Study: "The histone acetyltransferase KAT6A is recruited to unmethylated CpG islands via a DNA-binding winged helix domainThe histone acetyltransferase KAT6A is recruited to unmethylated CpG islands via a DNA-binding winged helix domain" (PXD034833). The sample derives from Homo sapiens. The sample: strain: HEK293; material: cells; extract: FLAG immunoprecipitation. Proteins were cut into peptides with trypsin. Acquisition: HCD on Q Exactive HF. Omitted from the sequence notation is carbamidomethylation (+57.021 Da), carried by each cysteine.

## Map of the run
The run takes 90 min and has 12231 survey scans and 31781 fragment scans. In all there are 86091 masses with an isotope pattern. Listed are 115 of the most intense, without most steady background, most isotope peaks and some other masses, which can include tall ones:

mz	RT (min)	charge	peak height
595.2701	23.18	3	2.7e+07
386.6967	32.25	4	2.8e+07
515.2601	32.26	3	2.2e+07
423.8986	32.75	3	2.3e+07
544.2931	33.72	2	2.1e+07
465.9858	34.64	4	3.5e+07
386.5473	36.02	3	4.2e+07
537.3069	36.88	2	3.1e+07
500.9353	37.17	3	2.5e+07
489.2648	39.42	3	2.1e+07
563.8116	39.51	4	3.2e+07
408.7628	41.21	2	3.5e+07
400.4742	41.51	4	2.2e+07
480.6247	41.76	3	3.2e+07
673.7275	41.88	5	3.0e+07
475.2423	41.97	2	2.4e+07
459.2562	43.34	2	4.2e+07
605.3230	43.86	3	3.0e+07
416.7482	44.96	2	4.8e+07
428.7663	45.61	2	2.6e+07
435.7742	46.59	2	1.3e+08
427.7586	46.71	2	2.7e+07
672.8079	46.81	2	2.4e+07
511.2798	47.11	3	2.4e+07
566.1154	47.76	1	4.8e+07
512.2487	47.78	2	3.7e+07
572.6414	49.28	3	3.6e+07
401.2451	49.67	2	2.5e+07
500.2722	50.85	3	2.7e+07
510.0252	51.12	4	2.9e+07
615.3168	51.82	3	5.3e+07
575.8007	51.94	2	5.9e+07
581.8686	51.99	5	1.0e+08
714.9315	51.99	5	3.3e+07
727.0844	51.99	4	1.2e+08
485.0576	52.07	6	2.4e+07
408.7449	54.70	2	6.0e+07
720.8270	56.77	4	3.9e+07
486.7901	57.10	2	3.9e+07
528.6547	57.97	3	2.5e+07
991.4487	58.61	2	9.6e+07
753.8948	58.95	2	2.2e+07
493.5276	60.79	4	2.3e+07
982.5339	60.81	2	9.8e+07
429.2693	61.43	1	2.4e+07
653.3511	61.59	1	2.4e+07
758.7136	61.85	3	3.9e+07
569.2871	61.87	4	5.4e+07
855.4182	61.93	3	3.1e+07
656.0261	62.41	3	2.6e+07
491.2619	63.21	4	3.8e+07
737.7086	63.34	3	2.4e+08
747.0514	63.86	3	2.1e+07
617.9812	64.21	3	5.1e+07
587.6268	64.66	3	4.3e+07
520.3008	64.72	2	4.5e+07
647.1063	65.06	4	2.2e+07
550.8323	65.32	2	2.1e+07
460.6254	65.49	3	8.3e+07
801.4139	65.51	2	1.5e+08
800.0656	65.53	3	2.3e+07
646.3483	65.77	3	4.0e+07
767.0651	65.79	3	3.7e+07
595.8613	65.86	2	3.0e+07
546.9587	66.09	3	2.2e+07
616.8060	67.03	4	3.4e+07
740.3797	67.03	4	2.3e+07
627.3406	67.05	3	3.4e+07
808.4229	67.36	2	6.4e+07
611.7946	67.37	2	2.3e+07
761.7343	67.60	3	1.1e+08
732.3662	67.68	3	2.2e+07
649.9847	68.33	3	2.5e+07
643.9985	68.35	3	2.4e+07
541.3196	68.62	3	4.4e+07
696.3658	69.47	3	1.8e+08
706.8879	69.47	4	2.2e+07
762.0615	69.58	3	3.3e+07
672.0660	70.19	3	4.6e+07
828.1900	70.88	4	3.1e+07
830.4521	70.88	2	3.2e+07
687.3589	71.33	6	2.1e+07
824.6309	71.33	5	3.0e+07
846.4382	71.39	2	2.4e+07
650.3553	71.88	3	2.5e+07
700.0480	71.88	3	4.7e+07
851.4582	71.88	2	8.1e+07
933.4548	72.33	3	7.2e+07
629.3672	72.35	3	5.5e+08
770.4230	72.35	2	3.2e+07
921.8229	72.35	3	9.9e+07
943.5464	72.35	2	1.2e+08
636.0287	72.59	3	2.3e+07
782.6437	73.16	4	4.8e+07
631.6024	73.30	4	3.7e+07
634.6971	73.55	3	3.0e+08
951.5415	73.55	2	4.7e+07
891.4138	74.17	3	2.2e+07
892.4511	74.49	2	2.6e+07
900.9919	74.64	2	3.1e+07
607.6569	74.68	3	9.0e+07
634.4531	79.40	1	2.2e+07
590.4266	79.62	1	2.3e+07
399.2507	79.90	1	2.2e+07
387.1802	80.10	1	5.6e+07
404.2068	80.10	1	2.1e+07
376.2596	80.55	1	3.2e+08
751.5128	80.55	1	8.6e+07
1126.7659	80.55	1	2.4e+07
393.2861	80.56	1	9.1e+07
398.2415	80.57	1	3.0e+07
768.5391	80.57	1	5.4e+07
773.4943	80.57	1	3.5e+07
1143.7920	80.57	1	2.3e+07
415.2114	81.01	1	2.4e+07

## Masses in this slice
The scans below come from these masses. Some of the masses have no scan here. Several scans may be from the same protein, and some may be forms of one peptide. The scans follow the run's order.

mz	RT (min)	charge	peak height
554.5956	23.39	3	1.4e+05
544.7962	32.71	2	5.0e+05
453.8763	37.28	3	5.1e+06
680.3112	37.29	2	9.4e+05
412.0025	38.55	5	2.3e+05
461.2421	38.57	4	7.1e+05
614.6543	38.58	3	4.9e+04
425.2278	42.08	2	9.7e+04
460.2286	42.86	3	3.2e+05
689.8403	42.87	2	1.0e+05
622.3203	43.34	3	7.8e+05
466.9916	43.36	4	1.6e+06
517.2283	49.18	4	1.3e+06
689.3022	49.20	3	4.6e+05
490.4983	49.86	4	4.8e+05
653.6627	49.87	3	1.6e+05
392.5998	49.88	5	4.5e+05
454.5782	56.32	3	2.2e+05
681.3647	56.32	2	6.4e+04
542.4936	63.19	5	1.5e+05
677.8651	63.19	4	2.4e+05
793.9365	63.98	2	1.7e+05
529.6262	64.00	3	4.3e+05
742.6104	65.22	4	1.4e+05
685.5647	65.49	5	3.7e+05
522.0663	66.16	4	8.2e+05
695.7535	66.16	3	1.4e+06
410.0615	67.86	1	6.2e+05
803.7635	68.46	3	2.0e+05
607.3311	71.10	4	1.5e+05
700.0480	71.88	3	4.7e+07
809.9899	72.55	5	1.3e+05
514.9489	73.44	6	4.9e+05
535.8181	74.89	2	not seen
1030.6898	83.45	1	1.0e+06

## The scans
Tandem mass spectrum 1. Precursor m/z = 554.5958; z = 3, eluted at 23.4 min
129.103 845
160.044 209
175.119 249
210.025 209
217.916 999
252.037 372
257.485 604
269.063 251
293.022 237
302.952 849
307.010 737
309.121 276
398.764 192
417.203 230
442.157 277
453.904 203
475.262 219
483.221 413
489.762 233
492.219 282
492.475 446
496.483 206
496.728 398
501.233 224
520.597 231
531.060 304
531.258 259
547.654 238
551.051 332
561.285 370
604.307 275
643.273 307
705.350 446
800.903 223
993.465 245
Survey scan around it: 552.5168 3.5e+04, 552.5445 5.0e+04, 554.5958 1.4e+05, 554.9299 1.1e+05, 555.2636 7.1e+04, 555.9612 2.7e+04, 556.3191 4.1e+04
Fragment ions: y1 +R = 175.119, y4 +DKG = 475.262, y5 +E = 604.307, y6 +T = 705.350, y9 +NSS = 993.465, y10^2 +K = 561.285, b4 = 442.157, b3-18 = 309.121, b12-17^2 = 643.273
Candidate: [-17.0265]-QSQDVKNSSTEDKGR - near certain
Source protein: Transcription factor 20 (TCF20, Q9UGU0)

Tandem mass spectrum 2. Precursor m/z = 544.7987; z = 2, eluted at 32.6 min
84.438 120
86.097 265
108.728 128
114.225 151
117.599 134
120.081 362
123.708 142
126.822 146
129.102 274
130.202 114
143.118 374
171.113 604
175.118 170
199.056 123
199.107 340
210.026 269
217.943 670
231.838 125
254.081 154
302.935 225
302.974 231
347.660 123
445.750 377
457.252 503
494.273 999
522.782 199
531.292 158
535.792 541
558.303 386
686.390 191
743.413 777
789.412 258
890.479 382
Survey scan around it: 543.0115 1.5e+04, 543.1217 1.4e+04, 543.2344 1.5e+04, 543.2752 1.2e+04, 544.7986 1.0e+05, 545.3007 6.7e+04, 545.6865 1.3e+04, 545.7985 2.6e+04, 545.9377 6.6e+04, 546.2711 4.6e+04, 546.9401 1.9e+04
Fragment ions: y1 +R = 175.118, y4 +PGQ = 457.252, y5 +T = 558.303, y6 +K = 686.390, y7 +G = 743.413, y8 +F = 890.479, y8^2 = 445.750, y9^2 +P = 494.273, b2 +TP = 199.107, b5 +FGK = 531.292, a2 = 171.113, p-18^2 = 535.792, Imm-F = 120.081
Candidate: TPFGKTPGQR - near certain
Source protein: Spindlin-1 (SPIN1, Q9Y657)

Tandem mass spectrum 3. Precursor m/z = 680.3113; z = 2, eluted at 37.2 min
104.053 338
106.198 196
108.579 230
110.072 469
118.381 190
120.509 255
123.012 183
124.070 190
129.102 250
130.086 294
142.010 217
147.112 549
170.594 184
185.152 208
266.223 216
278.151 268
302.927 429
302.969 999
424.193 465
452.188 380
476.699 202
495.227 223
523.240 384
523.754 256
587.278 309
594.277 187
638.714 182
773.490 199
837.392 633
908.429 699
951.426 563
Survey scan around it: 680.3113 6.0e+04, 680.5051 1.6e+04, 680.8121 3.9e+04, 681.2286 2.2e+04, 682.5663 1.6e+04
Fragment ions: y1 +K = 147.112, y2 +M = 278.151, y4 +NM = 523.240, y5 +A = 594.277, y9 = 908.429, y12^2 +AGH = 587.278, b5 = 452.188, b10 = 837.392, b11 +N = 951.426, y1-18 = 129.102, y1-17 = 130.086, a5 = 424.193, Imm-M = 104.053, Imm-H = 110.072
Candidate: ADAGHAGVSANMMK - near certain
Source protein: Spindlin-1 (SPIN1, Q9Y657)

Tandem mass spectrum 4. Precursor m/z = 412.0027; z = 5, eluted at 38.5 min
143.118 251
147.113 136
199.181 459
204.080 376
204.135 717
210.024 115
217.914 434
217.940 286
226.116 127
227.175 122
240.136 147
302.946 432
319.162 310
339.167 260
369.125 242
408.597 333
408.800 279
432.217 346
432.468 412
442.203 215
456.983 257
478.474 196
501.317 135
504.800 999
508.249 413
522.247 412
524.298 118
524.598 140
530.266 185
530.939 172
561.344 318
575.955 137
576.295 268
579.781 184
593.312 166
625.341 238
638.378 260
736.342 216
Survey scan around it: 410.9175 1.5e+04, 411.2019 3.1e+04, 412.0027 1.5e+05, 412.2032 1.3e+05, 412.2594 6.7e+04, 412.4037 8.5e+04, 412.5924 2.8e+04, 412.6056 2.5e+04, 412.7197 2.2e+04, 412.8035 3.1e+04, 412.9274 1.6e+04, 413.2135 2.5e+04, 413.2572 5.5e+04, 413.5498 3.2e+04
Fragment ions: y1 +K = 147.113, y2 +G = 204.135, y3 +D = 319.162, y5 +EK = 576.295, y7^2 +FC = 442.203, y13^3 = 530.266, y14^3 +H = 575.955, b9-17^2 = 522.247, a2 = 204.080, p-17^5 = 408.597, p-17^5 13C = 408.800
Candidate: CAVHGERLHLFCEKDGK - near certain
Source protein: E3 ubiquitin-protein ligase TRIM21 (TRIM21, P19474)

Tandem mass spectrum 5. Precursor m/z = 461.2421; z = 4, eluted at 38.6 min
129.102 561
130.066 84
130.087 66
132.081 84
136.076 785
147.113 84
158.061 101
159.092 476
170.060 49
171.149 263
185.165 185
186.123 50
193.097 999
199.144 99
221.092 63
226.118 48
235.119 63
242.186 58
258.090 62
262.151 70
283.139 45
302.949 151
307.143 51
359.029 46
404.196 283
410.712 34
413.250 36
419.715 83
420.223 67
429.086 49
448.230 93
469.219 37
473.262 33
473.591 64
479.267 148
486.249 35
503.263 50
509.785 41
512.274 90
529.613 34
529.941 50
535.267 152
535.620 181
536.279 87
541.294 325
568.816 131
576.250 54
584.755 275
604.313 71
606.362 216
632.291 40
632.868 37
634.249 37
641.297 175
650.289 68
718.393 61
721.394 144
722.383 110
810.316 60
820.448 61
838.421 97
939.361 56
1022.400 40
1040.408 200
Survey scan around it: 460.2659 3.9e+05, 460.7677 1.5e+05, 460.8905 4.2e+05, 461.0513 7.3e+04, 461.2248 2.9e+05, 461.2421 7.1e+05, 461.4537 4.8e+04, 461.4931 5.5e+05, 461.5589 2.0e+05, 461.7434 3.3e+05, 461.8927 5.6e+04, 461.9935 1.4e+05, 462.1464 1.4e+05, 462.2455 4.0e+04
Fragment ions: y1 +K = 147.113, y2 +C = 307.143, y3 +P = 404.196, y4 +V = 503.263, y5 +T = 604.313, y7 +PH = 838.421, y7^2 = 419.715, y9^2 +GK = 512.274, y10^2 +I = 568.816, y11^2 +K = 632.868, y13^2 +GN = 718.393, y13^3 = 479.267, y14^3 +W = 541.294, b2 +GY = 221.092, y1-18 = 129.102, y1-17 = 130.087, y7-18^2 = 410.712, a2 = 193.097, internal GK = 186.123, internal PH = 235.119, internal KI = 242.186, internal PC = 258.090, internal GNKI = 413.250, internal WGNK = 486.249, Imm-Y = 136.076, Imm-W = 159.092
Candidate: GYWGNKIGKPHTVPCK - near certain
Source protein: Small ribosomal subunit protein uS5 (RPS2, P15880)
Another precursor seems to contribute: VLKTECDSWSR, 3+, precursor 460.89. Ions: y2 = 262.151, y3 = 448.230, y5 = 650.289, y6 = 810.316, y7 = 939.361, y8 = 1040.408

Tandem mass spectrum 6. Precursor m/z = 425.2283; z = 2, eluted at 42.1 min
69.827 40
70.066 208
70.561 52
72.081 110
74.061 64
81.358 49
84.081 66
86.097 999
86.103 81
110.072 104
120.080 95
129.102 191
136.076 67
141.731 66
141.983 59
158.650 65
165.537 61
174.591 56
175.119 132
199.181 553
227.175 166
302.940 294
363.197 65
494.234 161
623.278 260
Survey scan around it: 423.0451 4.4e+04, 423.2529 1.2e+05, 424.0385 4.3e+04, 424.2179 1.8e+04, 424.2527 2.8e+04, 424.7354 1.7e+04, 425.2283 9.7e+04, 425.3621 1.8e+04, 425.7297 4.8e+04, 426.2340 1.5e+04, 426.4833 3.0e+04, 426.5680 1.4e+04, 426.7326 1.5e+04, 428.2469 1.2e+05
Fragment ions: y1 +R = 175.119, y3 +TS = 363.197, y4 +M = 494.234, y5 +E = 623.278, b2 +LL = 227.175, a2 = 199.181, Imm-T = 74.061, Imm-L/I = 86.097
Candidate: LLEMTSR - near certain
Source protein: Ribosomal RNA processing protein 1 homolog B (RRP1B, Q14684)

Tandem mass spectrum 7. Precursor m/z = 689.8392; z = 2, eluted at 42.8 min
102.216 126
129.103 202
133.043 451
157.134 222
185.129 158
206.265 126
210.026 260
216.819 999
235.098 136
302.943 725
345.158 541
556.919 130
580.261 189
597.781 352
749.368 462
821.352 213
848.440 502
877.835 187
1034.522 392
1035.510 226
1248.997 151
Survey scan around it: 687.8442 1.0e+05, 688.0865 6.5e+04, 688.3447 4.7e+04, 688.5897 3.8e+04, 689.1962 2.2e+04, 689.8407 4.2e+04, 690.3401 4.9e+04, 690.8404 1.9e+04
Fragment ions: y6 = 749.368, y7 +V = 848.440, y8 +W = 1034.522, y9^2 +C = 597.781, b2 +AL = 185.129, b3 +C = 345.158, y1-18 = 129.103, a2 = 157.134, Imm-C(cam) = 133.043
Candidate: ALCWVCAQSRK - very likely
Source protein: E3 ubiquitin-protein ligase TRIM21 (TRIM21, P19474)

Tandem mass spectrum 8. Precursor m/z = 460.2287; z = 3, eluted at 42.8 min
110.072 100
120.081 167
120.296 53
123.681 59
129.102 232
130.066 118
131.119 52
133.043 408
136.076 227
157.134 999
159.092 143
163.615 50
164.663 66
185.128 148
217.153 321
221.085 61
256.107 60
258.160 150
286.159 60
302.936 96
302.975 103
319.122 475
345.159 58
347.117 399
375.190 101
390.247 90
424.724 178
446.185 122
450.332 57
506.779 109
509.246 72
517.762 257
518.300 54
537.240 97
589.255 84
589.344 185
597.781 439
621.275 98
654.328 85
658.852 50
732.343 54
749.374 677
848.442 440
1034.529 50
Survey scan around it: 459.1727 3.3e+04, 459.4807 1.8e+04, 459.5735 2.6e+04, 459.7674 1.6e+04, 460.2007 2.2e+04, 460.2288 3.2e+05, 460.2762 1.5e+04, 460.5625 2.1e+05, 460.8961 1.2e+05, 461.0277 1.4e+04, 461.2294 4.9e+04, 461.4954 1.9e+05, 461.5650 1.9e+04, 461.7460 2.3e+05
Same neutral mass as scan 7, in a different charge state and at about the same time. Shared peaks include scan 7's b2, b3, y6, y7, y8 and y9^2.
Fragment ions: y3 +SRK = 390.247, y4 +Q = 518.300, y5 +A = 589.344, y6 +C = 749.374, y6^2 = 375.190, y7 +V = 848.442, y7^2 = 424.724, y8 +W = 1034.529, y8^2 = 517.762, y9^2 +C = 597.781, y10^2 +L = 654.328, b2 +AL = 185.128, b3 +C = 345.159, y1-18 = 129.102, y6-17 = 732.343, y8-17^2 = 509.246, a2 = 157.134, internal CW-28 = 319.122, internal CW = 347.117, internal CWV = 446.185, Imm-C(cam) = 133.043, Imm-W = 159.092
Candidate: ALCWVCAQSRK - near certain
Source protein: E3 ubiquitin-protein ligase TRIM21 (TRIM21, P19474)

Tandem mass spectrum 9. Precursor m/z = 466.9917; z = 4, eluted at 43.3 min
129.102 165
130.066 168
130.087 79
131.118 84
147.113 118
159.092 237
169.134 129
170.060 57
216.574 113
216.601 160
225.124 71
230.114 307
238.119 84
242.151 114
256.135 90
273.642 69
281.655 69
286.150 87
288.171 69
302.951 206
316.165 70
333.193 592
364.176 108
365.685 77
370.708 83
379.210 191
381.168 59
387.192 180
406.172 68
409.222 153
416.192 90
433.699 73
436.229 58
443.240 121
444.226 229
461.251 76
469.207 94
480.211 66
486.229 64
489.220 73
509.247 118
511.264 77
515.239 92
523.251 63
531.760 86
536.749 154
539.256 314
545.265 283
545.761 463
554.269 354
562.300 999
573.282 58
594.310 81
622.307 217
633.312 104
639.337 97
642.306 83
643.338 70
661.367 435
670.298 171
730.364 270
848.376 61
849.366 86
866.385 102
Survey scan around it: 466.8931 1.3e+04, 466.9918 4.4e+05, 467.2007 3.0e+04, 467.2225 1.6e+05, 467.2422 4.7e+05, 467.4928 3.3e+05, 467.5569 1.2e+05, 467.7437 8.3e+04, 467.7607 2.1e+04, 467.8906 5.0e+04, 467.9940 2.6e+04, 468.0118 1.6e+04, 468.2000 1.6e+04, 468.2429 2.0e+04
Fragment ions: y1 +K = 147.113, y2 +W = 333.193, y3 +Q = 461.251, y4 +T = 562.300, y4^2 = 281.655, y5 +V = 661.367, b2 +IQ = 242.151, b3 +H = 379.210, b4 +G = 436.229, b5 +W = 622.307, b10^2 = 554.269, y1-18 = 129.102, y1-17 = 130.087, y2-17 = 316.165, y3-18 = 443.240, y3-17 = 444.226, y6-18^2 = 370.708, b2-17 = 225.124, b10-17^2 = 545.761, internal TQ = 230.114, internal HGW = 381.168, internal TQW = 416.192, Imm-W = 159.092
Candidate: IQHGWKEGNGPVTQWK - near certain
Source protein: Spindlin-1 (SPIN1, Q9Y657)

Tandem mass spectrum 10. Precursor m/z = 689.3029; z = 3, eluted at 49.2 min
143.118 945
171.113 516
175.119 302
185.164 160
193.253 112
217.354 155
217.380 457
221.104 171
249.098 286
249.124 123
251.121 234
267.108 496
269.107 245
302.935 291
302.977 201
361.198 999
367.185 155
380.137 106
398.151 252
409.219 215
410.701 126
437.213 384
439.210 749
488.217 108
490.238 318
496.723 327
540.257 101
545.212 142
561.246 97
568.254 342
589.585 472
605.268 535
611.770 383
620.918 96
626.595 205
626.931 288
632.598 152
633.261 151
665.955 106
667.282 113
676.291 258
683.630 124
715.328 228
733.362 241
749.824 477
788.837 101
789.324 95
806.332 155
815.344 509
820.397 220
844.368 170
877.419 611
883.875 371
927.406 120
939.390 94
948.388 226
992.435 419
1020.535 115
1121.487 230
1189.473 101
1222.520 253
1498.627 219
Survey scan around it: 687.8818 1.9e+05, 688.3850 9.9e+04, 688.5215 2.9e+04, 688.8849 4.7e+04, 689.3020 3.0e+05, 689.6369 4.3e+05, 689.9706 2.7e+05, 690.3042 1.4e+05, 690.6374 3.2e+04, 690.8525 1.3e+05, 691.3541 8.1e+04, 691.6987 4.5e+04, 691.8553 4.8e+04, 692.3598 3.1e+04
Fragment ions: y1 +R = 175.119, y2 +W = 361.198, y3 +E = 490.238, y4 +D = 605.268, y5 +K = 733.362, y5^2 = 367.185, y6 +S = 820.397, y6^2 = 410.701, y7 +G = 877.419, y7^2 = 439.210, y8 +D = 992.435, y8^2 = 496.723, y9 +E = 1121.487, y9^2 = 561.246, y10 +T = 1222.520, y10^2 = 611.770, y11^2 +E = 676.291, y12 +F = 1498.627, y12^2 = 749.824, y13^2 +M = 815.344, y14^2 +H = 883.875, y14^3 = 589.585, y15^2 +E = 948.388, y15^3 = 632.598, b2 +AV = 171.113, b4 +EH = 437.213, b5 +M = 568.254, b6 +F = 715.328, b7 +E = 844.368, b10 +TED = 1189.473, b14^2 = 788.837, y8-17^2 = 488.217, y13-18^2 = 806.332, y15-18^2 = 939.390, b8-18 = 927.406, a2 = 143.118, a4 = 409.219, a5 = 540.257, p-17^3 = 683.630, internal EH-18 = 249.098, internal EH = 267.108, internal HM = 269.107, internal EHM-18 = 380.137, internal EHM = 398.151
Candidate: AVEHMFETEDGSKDEWR - near certain
Source protein: Spindlin-1 (SPIN1, Q9Y657)

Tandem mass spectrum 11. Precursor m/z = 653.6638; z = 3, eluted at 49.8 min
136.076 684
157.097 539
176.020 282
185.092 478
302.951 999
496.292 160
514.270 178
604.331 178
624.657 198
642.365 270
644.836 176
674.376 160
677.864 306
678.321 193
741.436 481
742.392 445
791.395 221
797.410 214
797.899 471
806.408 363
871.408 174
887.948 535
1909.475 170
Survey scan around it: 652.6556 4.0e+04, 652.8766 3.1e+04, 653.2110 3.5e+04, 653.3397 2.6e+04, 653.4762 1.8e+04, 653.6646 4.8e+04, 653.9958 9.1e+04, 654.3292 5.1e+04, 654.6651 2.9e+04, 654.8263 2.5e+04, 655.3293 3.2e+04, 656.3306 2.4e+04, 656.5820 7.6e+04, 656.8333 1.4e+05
Fragment ions: y4 = 514.270, y5 +K = 642.365, y6 +V = 741.436, y8^2 +HL = 496.292, y10^2 +TD = 604.331, y11^2 +F = 677.864, y12^2 +E = 742.392, y13^2 +Q = 806.408, y14^2 +Y = 887.948, b2 +SP = 185.092, y13-18^2 = 797.410, y13-17^2 = 797.899, a2 = 157.097, Imm-Y = 136.076
Candidate: SPYQEFTDHLVKTHTR - near certain
Source protein: Small ribosomal subunit protein uS5 (RPS2, P15880)

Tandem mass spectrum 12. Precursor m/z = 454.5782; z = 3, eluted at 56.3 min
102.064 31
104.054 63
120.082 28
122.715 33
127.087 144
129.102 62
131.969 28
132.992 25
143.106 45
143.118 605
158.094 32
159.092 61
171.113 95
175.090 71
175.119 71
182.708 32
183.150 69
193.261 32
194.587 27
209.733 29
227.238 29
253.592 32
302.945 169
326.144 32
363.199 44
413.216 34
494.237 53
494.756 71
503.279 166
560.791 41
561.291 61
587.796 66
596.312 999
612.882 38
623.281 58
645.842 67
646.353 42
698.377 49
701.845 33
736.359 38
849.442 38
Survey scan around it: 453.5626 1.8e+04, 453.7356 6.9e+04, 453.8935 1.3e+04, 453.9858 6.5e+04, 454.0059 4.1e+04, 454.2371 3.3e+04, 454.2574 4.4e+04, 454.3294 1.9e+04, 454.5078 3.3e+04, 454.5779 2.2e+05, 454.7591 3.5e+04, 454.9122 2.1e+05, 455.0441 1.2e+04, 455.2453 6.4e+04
Against scan 6, this peptide measures about 512.27 Da heavier. Shared peaks include that scan's y1, y3, y4 and y5.
Fragment ions: y1 +R = 175.119, y3 +TS = 363.199, y4 +M = 494.237, y5 +E = 623.281, y6 +L = 736.359, y7 +L = 849.442, y8^2 +R = 503.279, y9^2 +D = 560.791, y10^2 +A = 596.312, y11^2 +V = 645.842, b2 +AV = 171.113, y1-17 = 158.094, y10-17^2 = 587.796, a2 = 143.118, Imm-M = 104.054
Candidate: AVADRLLEMTSR - near certain
Source protein: Ribosomal RNA processing protein 1 homolog B (RRP1B, Q14684)

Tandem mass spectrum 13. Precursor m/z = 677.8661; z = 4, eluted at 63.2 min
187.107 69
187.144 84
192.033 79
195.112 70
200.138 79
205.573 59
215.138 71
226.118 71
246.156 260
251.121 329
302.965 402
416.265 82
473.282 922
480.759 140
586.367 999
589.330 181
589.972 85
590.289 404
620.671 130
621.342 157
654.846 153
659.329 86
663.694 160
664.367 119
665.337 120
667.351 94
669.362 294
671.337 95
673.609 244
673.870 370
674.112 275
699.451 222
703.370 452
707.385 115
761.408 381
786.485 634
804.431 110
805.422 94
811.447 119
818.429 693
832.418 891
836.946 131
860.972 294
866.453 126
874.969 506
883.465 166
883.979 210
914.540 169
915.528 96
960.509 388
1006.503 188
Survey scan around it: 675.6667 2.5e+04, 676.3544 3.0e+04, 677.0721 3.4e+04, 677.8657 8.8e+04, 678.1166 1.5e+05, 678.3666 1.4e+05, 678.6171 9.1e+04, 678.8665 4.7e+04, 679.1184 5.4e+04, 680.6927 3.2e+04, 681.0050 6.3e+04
Fragment ions: y2 +AR = 246.156, y5 +SQE = 590.289, y6 +I = 703.370, y7 +E = 832.418, y8 +K = 960.509, y8^2 = 480.759, b10^2 = 589.330, b11^2 +M = 654.846, b13^2 +VN = 761.408, b14^2 +N = 818.429, b15^2 +L = 874.969, b17^3 +KE = 669.362, b15-17^2 = 866.453, a2 = 200.138, p-17^4 = 673.609
Candidate: NLRPNRQLANMVNNLKEISQEAR - very likely
Source protein: E3 ubiquitin-protein ligase TRIM21 (TRIM21, P19474)

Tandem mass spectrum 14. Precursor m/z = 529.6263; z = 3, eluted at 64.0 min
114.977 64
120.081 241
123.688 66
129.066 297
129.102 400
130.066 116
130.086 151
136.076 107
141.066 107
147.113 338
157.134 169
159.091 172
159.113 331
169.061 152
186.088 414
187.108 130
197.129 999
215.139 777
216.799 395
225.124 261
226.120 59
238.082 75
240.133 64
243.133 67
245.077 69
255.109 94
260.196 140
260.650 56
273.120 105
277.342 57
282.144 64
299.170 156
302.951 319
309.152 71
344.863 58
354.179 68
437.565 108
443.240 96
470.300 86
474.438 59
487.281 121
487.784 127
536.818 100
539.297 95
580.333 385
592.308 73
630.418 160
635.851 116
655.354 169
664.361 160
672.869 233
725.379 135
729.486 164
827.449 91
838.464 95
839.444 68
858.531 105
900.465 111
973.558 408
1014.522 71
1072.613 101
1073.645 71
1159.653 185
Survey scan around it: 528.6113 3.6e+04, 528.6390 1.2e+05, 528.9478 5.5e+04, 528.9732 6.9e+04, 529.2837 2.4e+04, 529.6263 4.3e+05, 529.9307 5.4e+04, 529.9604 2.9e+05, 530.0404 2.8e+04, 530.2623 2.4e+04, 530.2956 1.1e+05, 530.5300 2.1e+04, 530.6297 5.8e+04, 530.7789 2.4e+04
Fragment ions: y1 +K = 147.113, y2 +I = 260.196, y5 +EKL = 630.418, y6 +V = 729.486, y7 +E = 858.531, y8 +D = 973.558, y8^2 = 487.281, y9 +V = 1072.613, y9^2 = 536.818, y10 +S = 1159.653, y10^2 = 580.333, y12^2 +GQ = 672.869, b2 +EI = 243.133, y1-18 = 129.102, y1-17 = 130.086, y11-17^2 = 635.851, y12-17^2 = 664.361, b2-18 = 225.124, b3-18 = 282.144, a2 = 215.139, internal GQS-18 = 255.109, internal GQS = 273.120, internal IGQ = 299.170, internal VEKL = 470.300, y8^2 13C = 487.784
Candidate: EIGQSVDEVEKLIK - near certain
Source protein: Spectrin beta chain, non-erythrocytic 1 (SPTBN1, Q01082)

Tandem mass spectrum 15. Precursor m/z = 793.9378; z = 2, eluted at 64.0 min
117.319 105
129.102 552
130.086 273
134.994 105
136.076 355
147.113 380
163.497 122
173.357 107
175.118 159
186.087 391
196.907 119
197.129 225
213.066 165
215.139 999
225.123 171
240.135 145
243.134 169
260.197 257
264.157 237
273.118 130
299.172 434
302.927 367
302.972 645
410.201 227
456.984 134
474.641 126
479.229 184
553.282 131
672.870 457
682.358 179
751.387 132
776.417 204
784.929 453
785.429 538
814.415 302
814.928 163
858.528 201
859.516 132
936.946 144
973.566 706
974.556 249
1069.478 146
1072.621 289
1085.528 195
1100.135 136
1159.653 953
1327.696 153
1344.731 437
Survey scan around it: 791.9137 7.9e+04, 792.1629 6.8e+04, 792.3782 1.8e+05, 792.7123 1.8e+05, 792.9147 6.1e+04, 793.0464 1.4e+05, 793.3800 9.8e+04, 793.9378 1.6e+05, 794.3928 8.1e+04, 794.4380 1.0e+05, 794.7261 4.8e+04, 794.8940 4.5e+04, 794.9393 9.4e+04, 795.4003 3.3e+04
The same neutral mass as scan 14, at another charge and at about the same time. Recurring here: scan 14's b2, y1, y2, y7, y8, y9, y10 and y12^2.
Fragment ions: y1 +K = 147.113, y2 +I = 260.197, y7 = 858.528, y8 +D = 973.566, y9 +V = 1072.621, y10 +S = 1159.653, y12 +GQ = 1344.731, y12^2 = 672.870, b2 +EI = 243.134, y1-18 = 129.102, y1-17 = 130.086, b2-18 = 225.123, b4-18 = 410.201, b10-17 = 1069.478, a2 = 215.139, p-18^2 = 784.929, p-17^2 = 785.429, internal GQ = 186.087, internal GQS = 273.118, internal IGQ = 299.172
Candidate: EIGQSVDEVEKLIK - near certain
Source protein: Spectrin beta chain, non-erythrocytic 1 (SPTBN1, Q01082)

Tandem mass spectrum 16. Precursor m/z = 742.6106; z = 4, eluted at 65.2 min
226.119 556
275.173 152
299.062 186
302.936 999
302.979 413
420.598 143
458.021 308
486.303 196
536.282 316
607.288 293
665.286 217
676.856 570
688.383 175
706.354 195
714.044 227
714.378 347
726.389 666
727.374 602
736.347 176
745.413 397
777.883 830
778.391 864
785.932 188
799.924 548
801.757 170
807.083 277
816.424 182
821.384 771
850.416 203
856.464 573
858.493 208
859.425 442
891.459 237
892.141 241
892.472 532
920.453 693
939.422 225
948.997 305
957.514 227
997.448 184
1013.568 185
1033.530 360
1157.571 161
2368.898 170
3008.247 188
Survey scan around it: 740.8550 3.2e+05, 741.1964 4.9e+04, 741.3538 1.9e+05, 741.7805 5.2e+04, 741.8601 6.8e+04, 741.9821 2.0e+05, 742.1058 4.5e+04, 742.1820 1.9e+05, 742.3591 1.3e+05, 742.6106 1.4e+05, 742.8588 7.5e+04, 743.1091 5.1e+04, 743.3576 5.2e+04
Fragment ions: y5 = 536.282, y14^2 = 727.374, y15^2 +T = 777.883, y16^2 +Y = 859.425, y17^2 +C = 939.422, b4 = 486.303, b6 +MA = 688.383, b7 +G = 745.413, b8 +I = 858.493, y16-18^2 = 850.416, y15^2 13C = 778.391
Candidate: KLLMMAGIDDCYTSARGCTATLGNFAK as its M+2 isotope - very likely
Source protein: Small ribosomal subunit protein uS5 (RPS2, P15880)

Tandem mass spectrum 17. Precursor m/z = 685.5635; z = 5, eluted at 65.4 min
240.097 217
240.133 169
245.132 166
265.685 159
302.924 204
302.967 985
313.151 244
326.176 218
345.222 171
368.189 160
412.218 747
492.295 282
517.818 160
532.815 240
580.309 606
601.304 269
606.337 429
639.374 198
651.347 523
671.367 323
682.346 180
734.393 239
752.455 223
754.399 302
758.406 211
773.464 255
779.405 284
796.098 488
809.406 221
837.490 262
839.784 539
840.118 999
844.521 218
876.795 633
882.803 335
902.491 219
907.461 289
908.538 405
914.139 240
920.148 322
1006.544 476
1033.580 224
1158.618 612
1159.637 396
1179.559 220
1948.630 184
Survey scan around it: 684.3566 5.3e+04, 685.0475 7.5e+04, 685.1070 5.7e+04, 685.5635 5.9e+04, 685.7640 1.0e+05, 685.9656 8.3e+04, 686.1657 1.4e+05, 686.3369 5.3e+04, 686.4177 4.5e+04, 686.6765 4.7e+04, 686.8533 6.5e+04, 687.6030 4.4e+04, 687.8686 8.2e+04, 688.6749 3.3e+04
Fragment ions: y3 +GLR = 345.222, y4 +F = 492.295, y5 +N = 606.337, y6 +Q = 734.393, y10 = 1158.618, y17^2 = 1006.544, y17^3 = 671.367, y19^3 +NF = 758.406, y20^3 +L = 796.098, y21^3 +M = 839.784, b3 +SPQ = 313.151, b4 +V = 412.218, b6 +PA = 580.309, b7 +A = 651.347, b8 +Q = 779.405, b9 +Q = 907.461, internal PAA = 240.133, internal ML = 245.132, y21^3 13C = 840.118
Candidate: SPQVPAAQQMLNFPEKNKEKPVDLQNFGLR - very likely
Source protein: SWI/SNF complex subunit SMARCC1 (SMARCC1, Q92922)

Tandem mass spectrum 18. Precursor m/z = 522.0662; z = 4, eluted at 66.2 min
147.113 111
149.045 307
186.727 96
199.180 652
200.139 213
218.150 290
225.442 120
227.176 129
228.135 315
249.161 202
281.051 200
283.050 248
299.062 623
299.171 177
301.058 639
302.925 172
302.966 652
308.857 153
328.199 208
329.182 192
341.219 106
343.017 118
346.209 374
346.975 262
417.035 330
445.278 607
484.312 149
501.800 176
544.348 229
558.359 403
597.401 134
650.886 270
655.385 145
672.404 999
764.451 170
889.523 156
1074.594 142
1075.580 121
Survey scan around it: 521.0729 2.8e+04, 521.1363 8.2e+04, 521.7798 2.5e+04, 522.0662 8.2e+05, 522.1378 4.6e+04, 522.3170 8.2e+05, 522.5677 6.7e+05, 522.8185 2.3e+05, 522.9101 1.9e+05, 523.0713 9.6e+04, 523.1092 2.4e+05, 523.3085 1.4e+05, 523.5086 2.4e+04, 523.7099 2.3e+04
Fragment ions: y1 +K = 147.113, y2 +A = 218.150, y3 +Q = 346.209, y4 +V = 445.278, y5 +L = 558.359, y6 +N = 672.404, b2 +LI = 227.176, b4 +KE = 484.312, b5 +I = 597.401, b8^2 +KNY = 501.800, b11^2 +IQG = 650.886, b13^2 +IN = 764.451, y2-18 = 200.139, y3-18 = 328.199, y3-17 = 329.182, a2 = 199.180, internal IN = 228.135, internal IQG = 299.171, internal INL = 341.219
Candidate: LIKEIKNYIQGINLVQAK - near certain
Source protein: Large ribosomal subunit protein bL12m (MRPL12, P52815)

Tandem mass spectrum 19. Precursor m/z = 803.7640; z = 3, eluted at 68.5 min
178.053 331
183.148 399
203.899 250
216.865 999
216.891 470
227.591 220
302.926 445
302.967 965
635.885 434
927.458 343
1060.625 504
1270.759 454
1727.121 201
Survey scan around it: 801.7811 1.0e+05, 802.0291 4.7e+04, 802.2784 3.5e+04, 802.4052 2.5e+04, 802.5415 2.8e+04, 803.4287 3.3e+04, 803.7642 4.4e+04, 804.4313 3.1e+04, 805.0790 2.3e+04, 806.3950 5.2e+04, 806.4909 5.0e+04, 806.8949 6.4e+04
Fragment ions: y9 = 1060.625, y11 +PI = 1270.759, y11^2 = 635.885
Candidate: EQKEGAFSNFPISEETIKLLK as its M+1 isotope - toss-up
Source protein: Nucleolar RNA helicase 2 (DDX21, Q9NR30) (or a close relative), if the peptide is right

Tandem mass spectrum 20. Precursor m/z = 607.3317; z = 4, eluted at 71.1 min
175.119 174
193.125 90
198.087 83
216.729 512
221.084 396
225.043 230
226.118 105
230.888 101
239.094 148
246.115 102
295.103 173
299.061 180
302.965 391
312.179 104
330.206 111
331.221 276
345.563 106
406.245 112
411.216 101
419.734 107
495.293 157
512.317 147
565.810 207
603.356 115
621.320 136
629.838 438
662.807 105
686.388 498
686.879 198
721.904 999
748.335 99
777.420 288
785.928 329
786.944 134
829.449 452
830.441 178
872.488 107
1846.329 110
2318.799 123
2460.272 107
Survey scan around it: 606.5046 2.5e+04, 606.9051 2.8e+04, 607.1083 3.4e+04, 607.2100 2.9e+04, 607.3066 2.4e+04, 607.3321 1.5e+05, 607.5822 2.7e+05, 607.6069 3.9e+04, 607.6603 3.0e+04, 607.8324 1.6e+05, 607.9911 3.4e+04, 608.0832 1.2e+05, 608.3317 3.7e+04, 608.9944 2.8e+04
Fragment ions: y1 +R = 175.119, y2 +R = 331.221, y9^2 = 565.810, y10^2 +Q = 629.838, y11^2 +L = 686.388, y12^2 +A = 721.904, y13^2 +Q = 785.928, y14^2 +S = 829.449, y10-17^2 = 621.320, y13-17^2 = 777.420, b5-18 = 495.293, b6-18^2 = 312.179
Candidate: EAKLAQQSQALQELISELDRR - very likely
Source protein: E3 ubiquitin-protein ligase TRIM21 (TRIM21, P19474)

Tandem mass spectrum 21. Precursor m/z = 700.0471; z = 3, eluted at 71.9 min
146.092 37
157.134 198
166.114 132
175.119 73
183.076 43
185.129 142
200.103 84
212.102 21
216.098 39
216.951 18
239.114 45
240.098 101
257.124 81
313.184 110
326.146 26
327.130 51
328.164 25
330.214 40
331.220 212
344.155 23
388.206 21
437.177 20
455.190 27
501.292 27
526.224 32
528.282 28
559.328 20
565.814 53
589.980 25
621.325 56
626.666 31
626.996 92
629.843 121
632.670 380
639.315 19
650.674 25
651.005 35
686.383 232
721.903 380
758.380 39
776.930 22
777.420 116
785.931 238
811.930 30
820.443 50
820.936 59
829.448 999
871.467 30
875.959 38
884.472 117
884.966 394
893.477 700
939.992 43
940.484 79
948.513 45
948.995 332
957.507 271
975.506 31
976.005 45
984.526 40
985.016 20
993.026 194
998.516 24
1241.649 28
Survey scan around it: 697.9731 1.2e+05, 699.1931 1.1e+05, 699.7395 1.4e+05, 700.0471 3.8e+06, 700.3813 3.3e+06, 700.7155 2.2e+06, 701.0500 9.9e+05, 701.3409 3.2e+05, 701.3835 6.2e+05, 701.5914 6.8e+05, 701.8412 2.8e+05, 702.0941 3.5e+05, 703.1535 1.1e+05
Compared with scan 20, this peptide measures about 328.18 Da lighter. Recurring here: scan 20's y1, y2, y9^2, y10^2, y11^2, y12^2, y13^2 and y14^2.
Fragment ions: y1 +R = 175.119, y2 +R = 331.220, y2^2 = 166.114, y4 +LD = 559.328, y6^2 +SE = 388.206, y8^2 +LI = 501.292, y9^2 +E = 565.814, y10^2 +Q = 629.843, y11^2 +L = 686.383, y12^2 +A = 721.903, y13^2 +Q = 785.931, y14^2 +S = 829.448, y15^2 +Q = 893.477, y16^2 +Q = 957.507, y17^2 +A = 993.026, b2 +LA = 185.129, b3 +Q = 313.184, b5 +QS = 528.282, y6-17 = 758.380, y7-17 = 871.467, y10-17 = 1241.649, y10-17^2 = 621.325, y13-18^2 = 776.930, y13-17^2 = 777.420, y14-18^2 = 820.443, y14-17^2 = 820.936, y15-18^2 = 884.472, y15-17^2 = 884.966, y16-17^2 = 948.995, b6-17 = 639.315, a2 = 157.134, internal AQ = 200.103, internal QS = 216.098, internal QQ = 257.124, internal QQS-18 = 326.146, internal AQQ = 328.164, internal QQS = 344.155
Candidate: LAQQSQALQELISELDRR - near certain
Source protein: E3 ubiquitin-protein ligase TRIM21 (TRIM21, P19474)

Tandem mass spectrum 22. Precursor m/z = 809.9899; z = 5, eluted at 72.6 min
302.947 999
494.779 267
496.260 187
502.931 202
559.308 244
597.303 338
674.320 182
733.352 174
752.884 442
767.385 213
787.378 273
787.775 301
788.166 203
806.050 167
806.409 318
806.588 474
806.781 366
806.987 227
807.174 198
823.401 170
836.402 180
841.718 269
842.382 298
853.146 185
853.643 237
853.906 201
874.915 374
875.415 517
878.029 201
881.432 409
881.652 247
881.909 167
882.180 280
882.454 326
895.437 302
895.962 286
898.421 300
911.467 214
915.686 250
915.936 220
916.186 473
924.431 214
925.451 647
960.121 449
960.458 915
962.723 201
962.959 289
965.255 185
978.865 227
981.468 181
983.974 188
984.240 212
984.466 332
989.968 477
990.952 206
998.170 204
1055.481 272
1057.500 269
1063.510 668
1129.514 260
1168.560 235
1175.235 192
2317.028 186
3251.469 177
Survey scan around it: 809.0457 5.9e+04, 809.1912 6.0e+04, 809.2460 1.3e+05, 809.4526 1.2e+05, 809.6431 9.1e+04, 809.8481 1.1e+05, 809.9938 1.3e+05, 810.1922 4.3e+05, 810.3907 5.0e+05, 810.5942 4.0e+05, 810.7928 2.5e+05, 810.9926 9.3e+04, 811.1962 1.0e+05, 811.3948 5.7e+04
Fragment ions: y8^2 = 494.779, y9^2 +E = 559.308, y13^2 = 752.884, y15^2 +ED = 874.915, y16^2 +T = 925.451, y17^2 +E = 989.968, y18^2 +F = 1063.510, y21^3 +EHM = 841.718, y23^3 +AV = 898.421, y25^3 +GK = 960.121, y35^5 = 787.378, b8 = 823.401, b9 +T = 924.431, b10 +M = 1055.481, b11 +I = 1168.560, b17^2 = 895.437, b17^3 = 597.303, y17-17^2 = 981.468, p-17^5 = 806.588, y15^2 13C = 875.415, y25^3 13C = 960.458
Candidate: ISDAHLADTMIGKAVEHMFETEDGSKDEWRGMVLAR - very likely
Source protein: Spindlin-1 (SPIN1, Q9Y657)

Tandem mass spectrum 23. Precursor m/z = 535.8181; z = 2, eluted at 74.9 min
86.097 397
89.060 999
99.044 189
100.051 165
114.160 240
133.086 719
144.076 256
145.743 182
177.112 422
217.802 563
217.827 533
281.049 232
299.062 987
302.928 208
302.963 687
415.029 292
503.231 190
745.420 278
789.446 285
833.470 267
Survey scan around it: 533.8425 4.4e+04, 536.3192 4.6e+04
Fragment ions: -
Candidate: no peptide assigned

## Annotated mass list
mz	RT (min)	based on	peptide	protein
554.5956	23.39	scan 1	[-17.0265]-QSQDVKNSSTEDKGR	TCF20
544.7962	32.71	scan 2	TPFGKTPGQR	SPIN1
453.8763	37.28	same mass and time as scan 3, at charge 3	ADAGHAGVSANMMK	SPIN1
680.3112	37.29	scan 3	ADAGHAGVSANMMK	SPIN1
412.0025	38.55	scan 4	CAVHGERLHLFCEKDGK	TRIM21
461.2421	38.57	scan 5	GYWGNKIGKPHTVPCK	RPS2
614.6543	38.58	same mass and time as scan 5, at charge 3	GYWGNKIGKPHTVPCK	RPS2
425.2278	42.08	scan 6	LLEMTSR	RRP1B
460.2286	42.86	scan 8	ALCWVCAQSRK	TRIM21
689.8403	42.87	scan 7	ALCWVCAQSRK	TRIM21
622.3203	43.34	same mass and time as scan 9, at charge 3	IQHGWKEGNGPVTQWK	SPIN1
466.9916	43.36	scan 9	IQHGWKEGNGPVTQWK	SPIN1
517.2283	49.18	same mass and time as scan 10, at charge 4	AVEHMFETEDGSKDEWR	SPIN1
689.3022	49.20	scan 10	AVEHMFETEDGSKDEWR	SPIN1
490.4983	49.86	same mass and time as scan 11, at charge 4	SPYQEFTDHLVKTHTR	RPS2
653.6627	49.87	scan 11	SPYQEFTDHLVKTHTR	RPS2
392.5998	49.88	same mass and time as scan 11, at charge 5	SPYQEFTDHLVKTHTR	RPS2
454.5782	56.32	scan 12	AVADRLLEMTSR	RRP1B
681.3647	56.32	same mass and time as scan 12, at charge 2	AVADRLLEMTSR	RRP1B
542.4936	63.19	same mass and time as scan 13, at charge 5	NLRPNRQLANMVNNLKEISQEAR	TRIM21
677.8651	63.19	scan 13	NLRPNRQLANMVNNLKEISQEAR	TRIM21
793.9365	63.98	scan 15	EIGQSVDEVEKLIK	SPTBN1
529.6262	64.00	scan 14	EIGQSVDEVEKLIK	SPTBN1
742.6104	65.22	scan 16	KLLMMAGIDDCYTSARGCTATLGNFAK as its M+2 isotope	RPS2
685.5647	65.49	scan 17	SPQVPAAQQMLNFPEKNKEKPVDLQNFGLR	SMARCC1
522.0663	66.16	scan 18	LIKEIKNYIQGINLVQAK	MRPL12
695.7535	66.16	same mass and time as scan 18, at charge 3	LIKEIKNYIQGINLVQAK	MRPL12
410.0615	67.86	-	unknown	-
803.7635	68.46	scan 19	EQKEGAFSNFPISEETIKLLK as its M+1 isotope (uncertain)	DDX21 (or a close relative), if the peptide is right
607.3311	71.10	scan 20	EAKLAQQSQALQELISELDRR	TRIM21
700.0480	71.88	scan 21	LAQQSQALQELISELDRR	TRIM21
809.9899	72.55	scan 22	ISDAHLADTMIGKAVEHMFETEDGSKDEWRGMVLAR	SPIN1
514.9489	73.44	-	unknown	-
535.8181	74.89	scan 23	unknown	-
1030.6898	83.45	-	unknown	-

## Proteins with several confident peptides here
- Scans 2, 3, 9, 10 and 22: 5 peptides of Spindlin-1 (SPIN1, Q9Y657). These scans cover residues 3-12, 15-28, 58-73 and 123-158 of its 262 residues.
- Scans 4, 7, 8, 13, 20 and 21: 5 peptides of E3 ubiquitin-protein ligase TRIM21 (TRIM21, P19474). These scans cover residues 62-84, 92-119 and 215-235 of its 475 residues.
- Scans 5, 11 and 16: 3 peptides of Small ribosomal subunit protein uS5 (RPS2, P15880). These scans cover residues 168-183, 212-238 and 264-279 of its 293 residues.
- Scans 6 and 12: 2 peptides of Ribosomal RNA processing protein 1 homolog B (RRP1B, Q14684). These scans cover residues 302-313 of its 758 residues.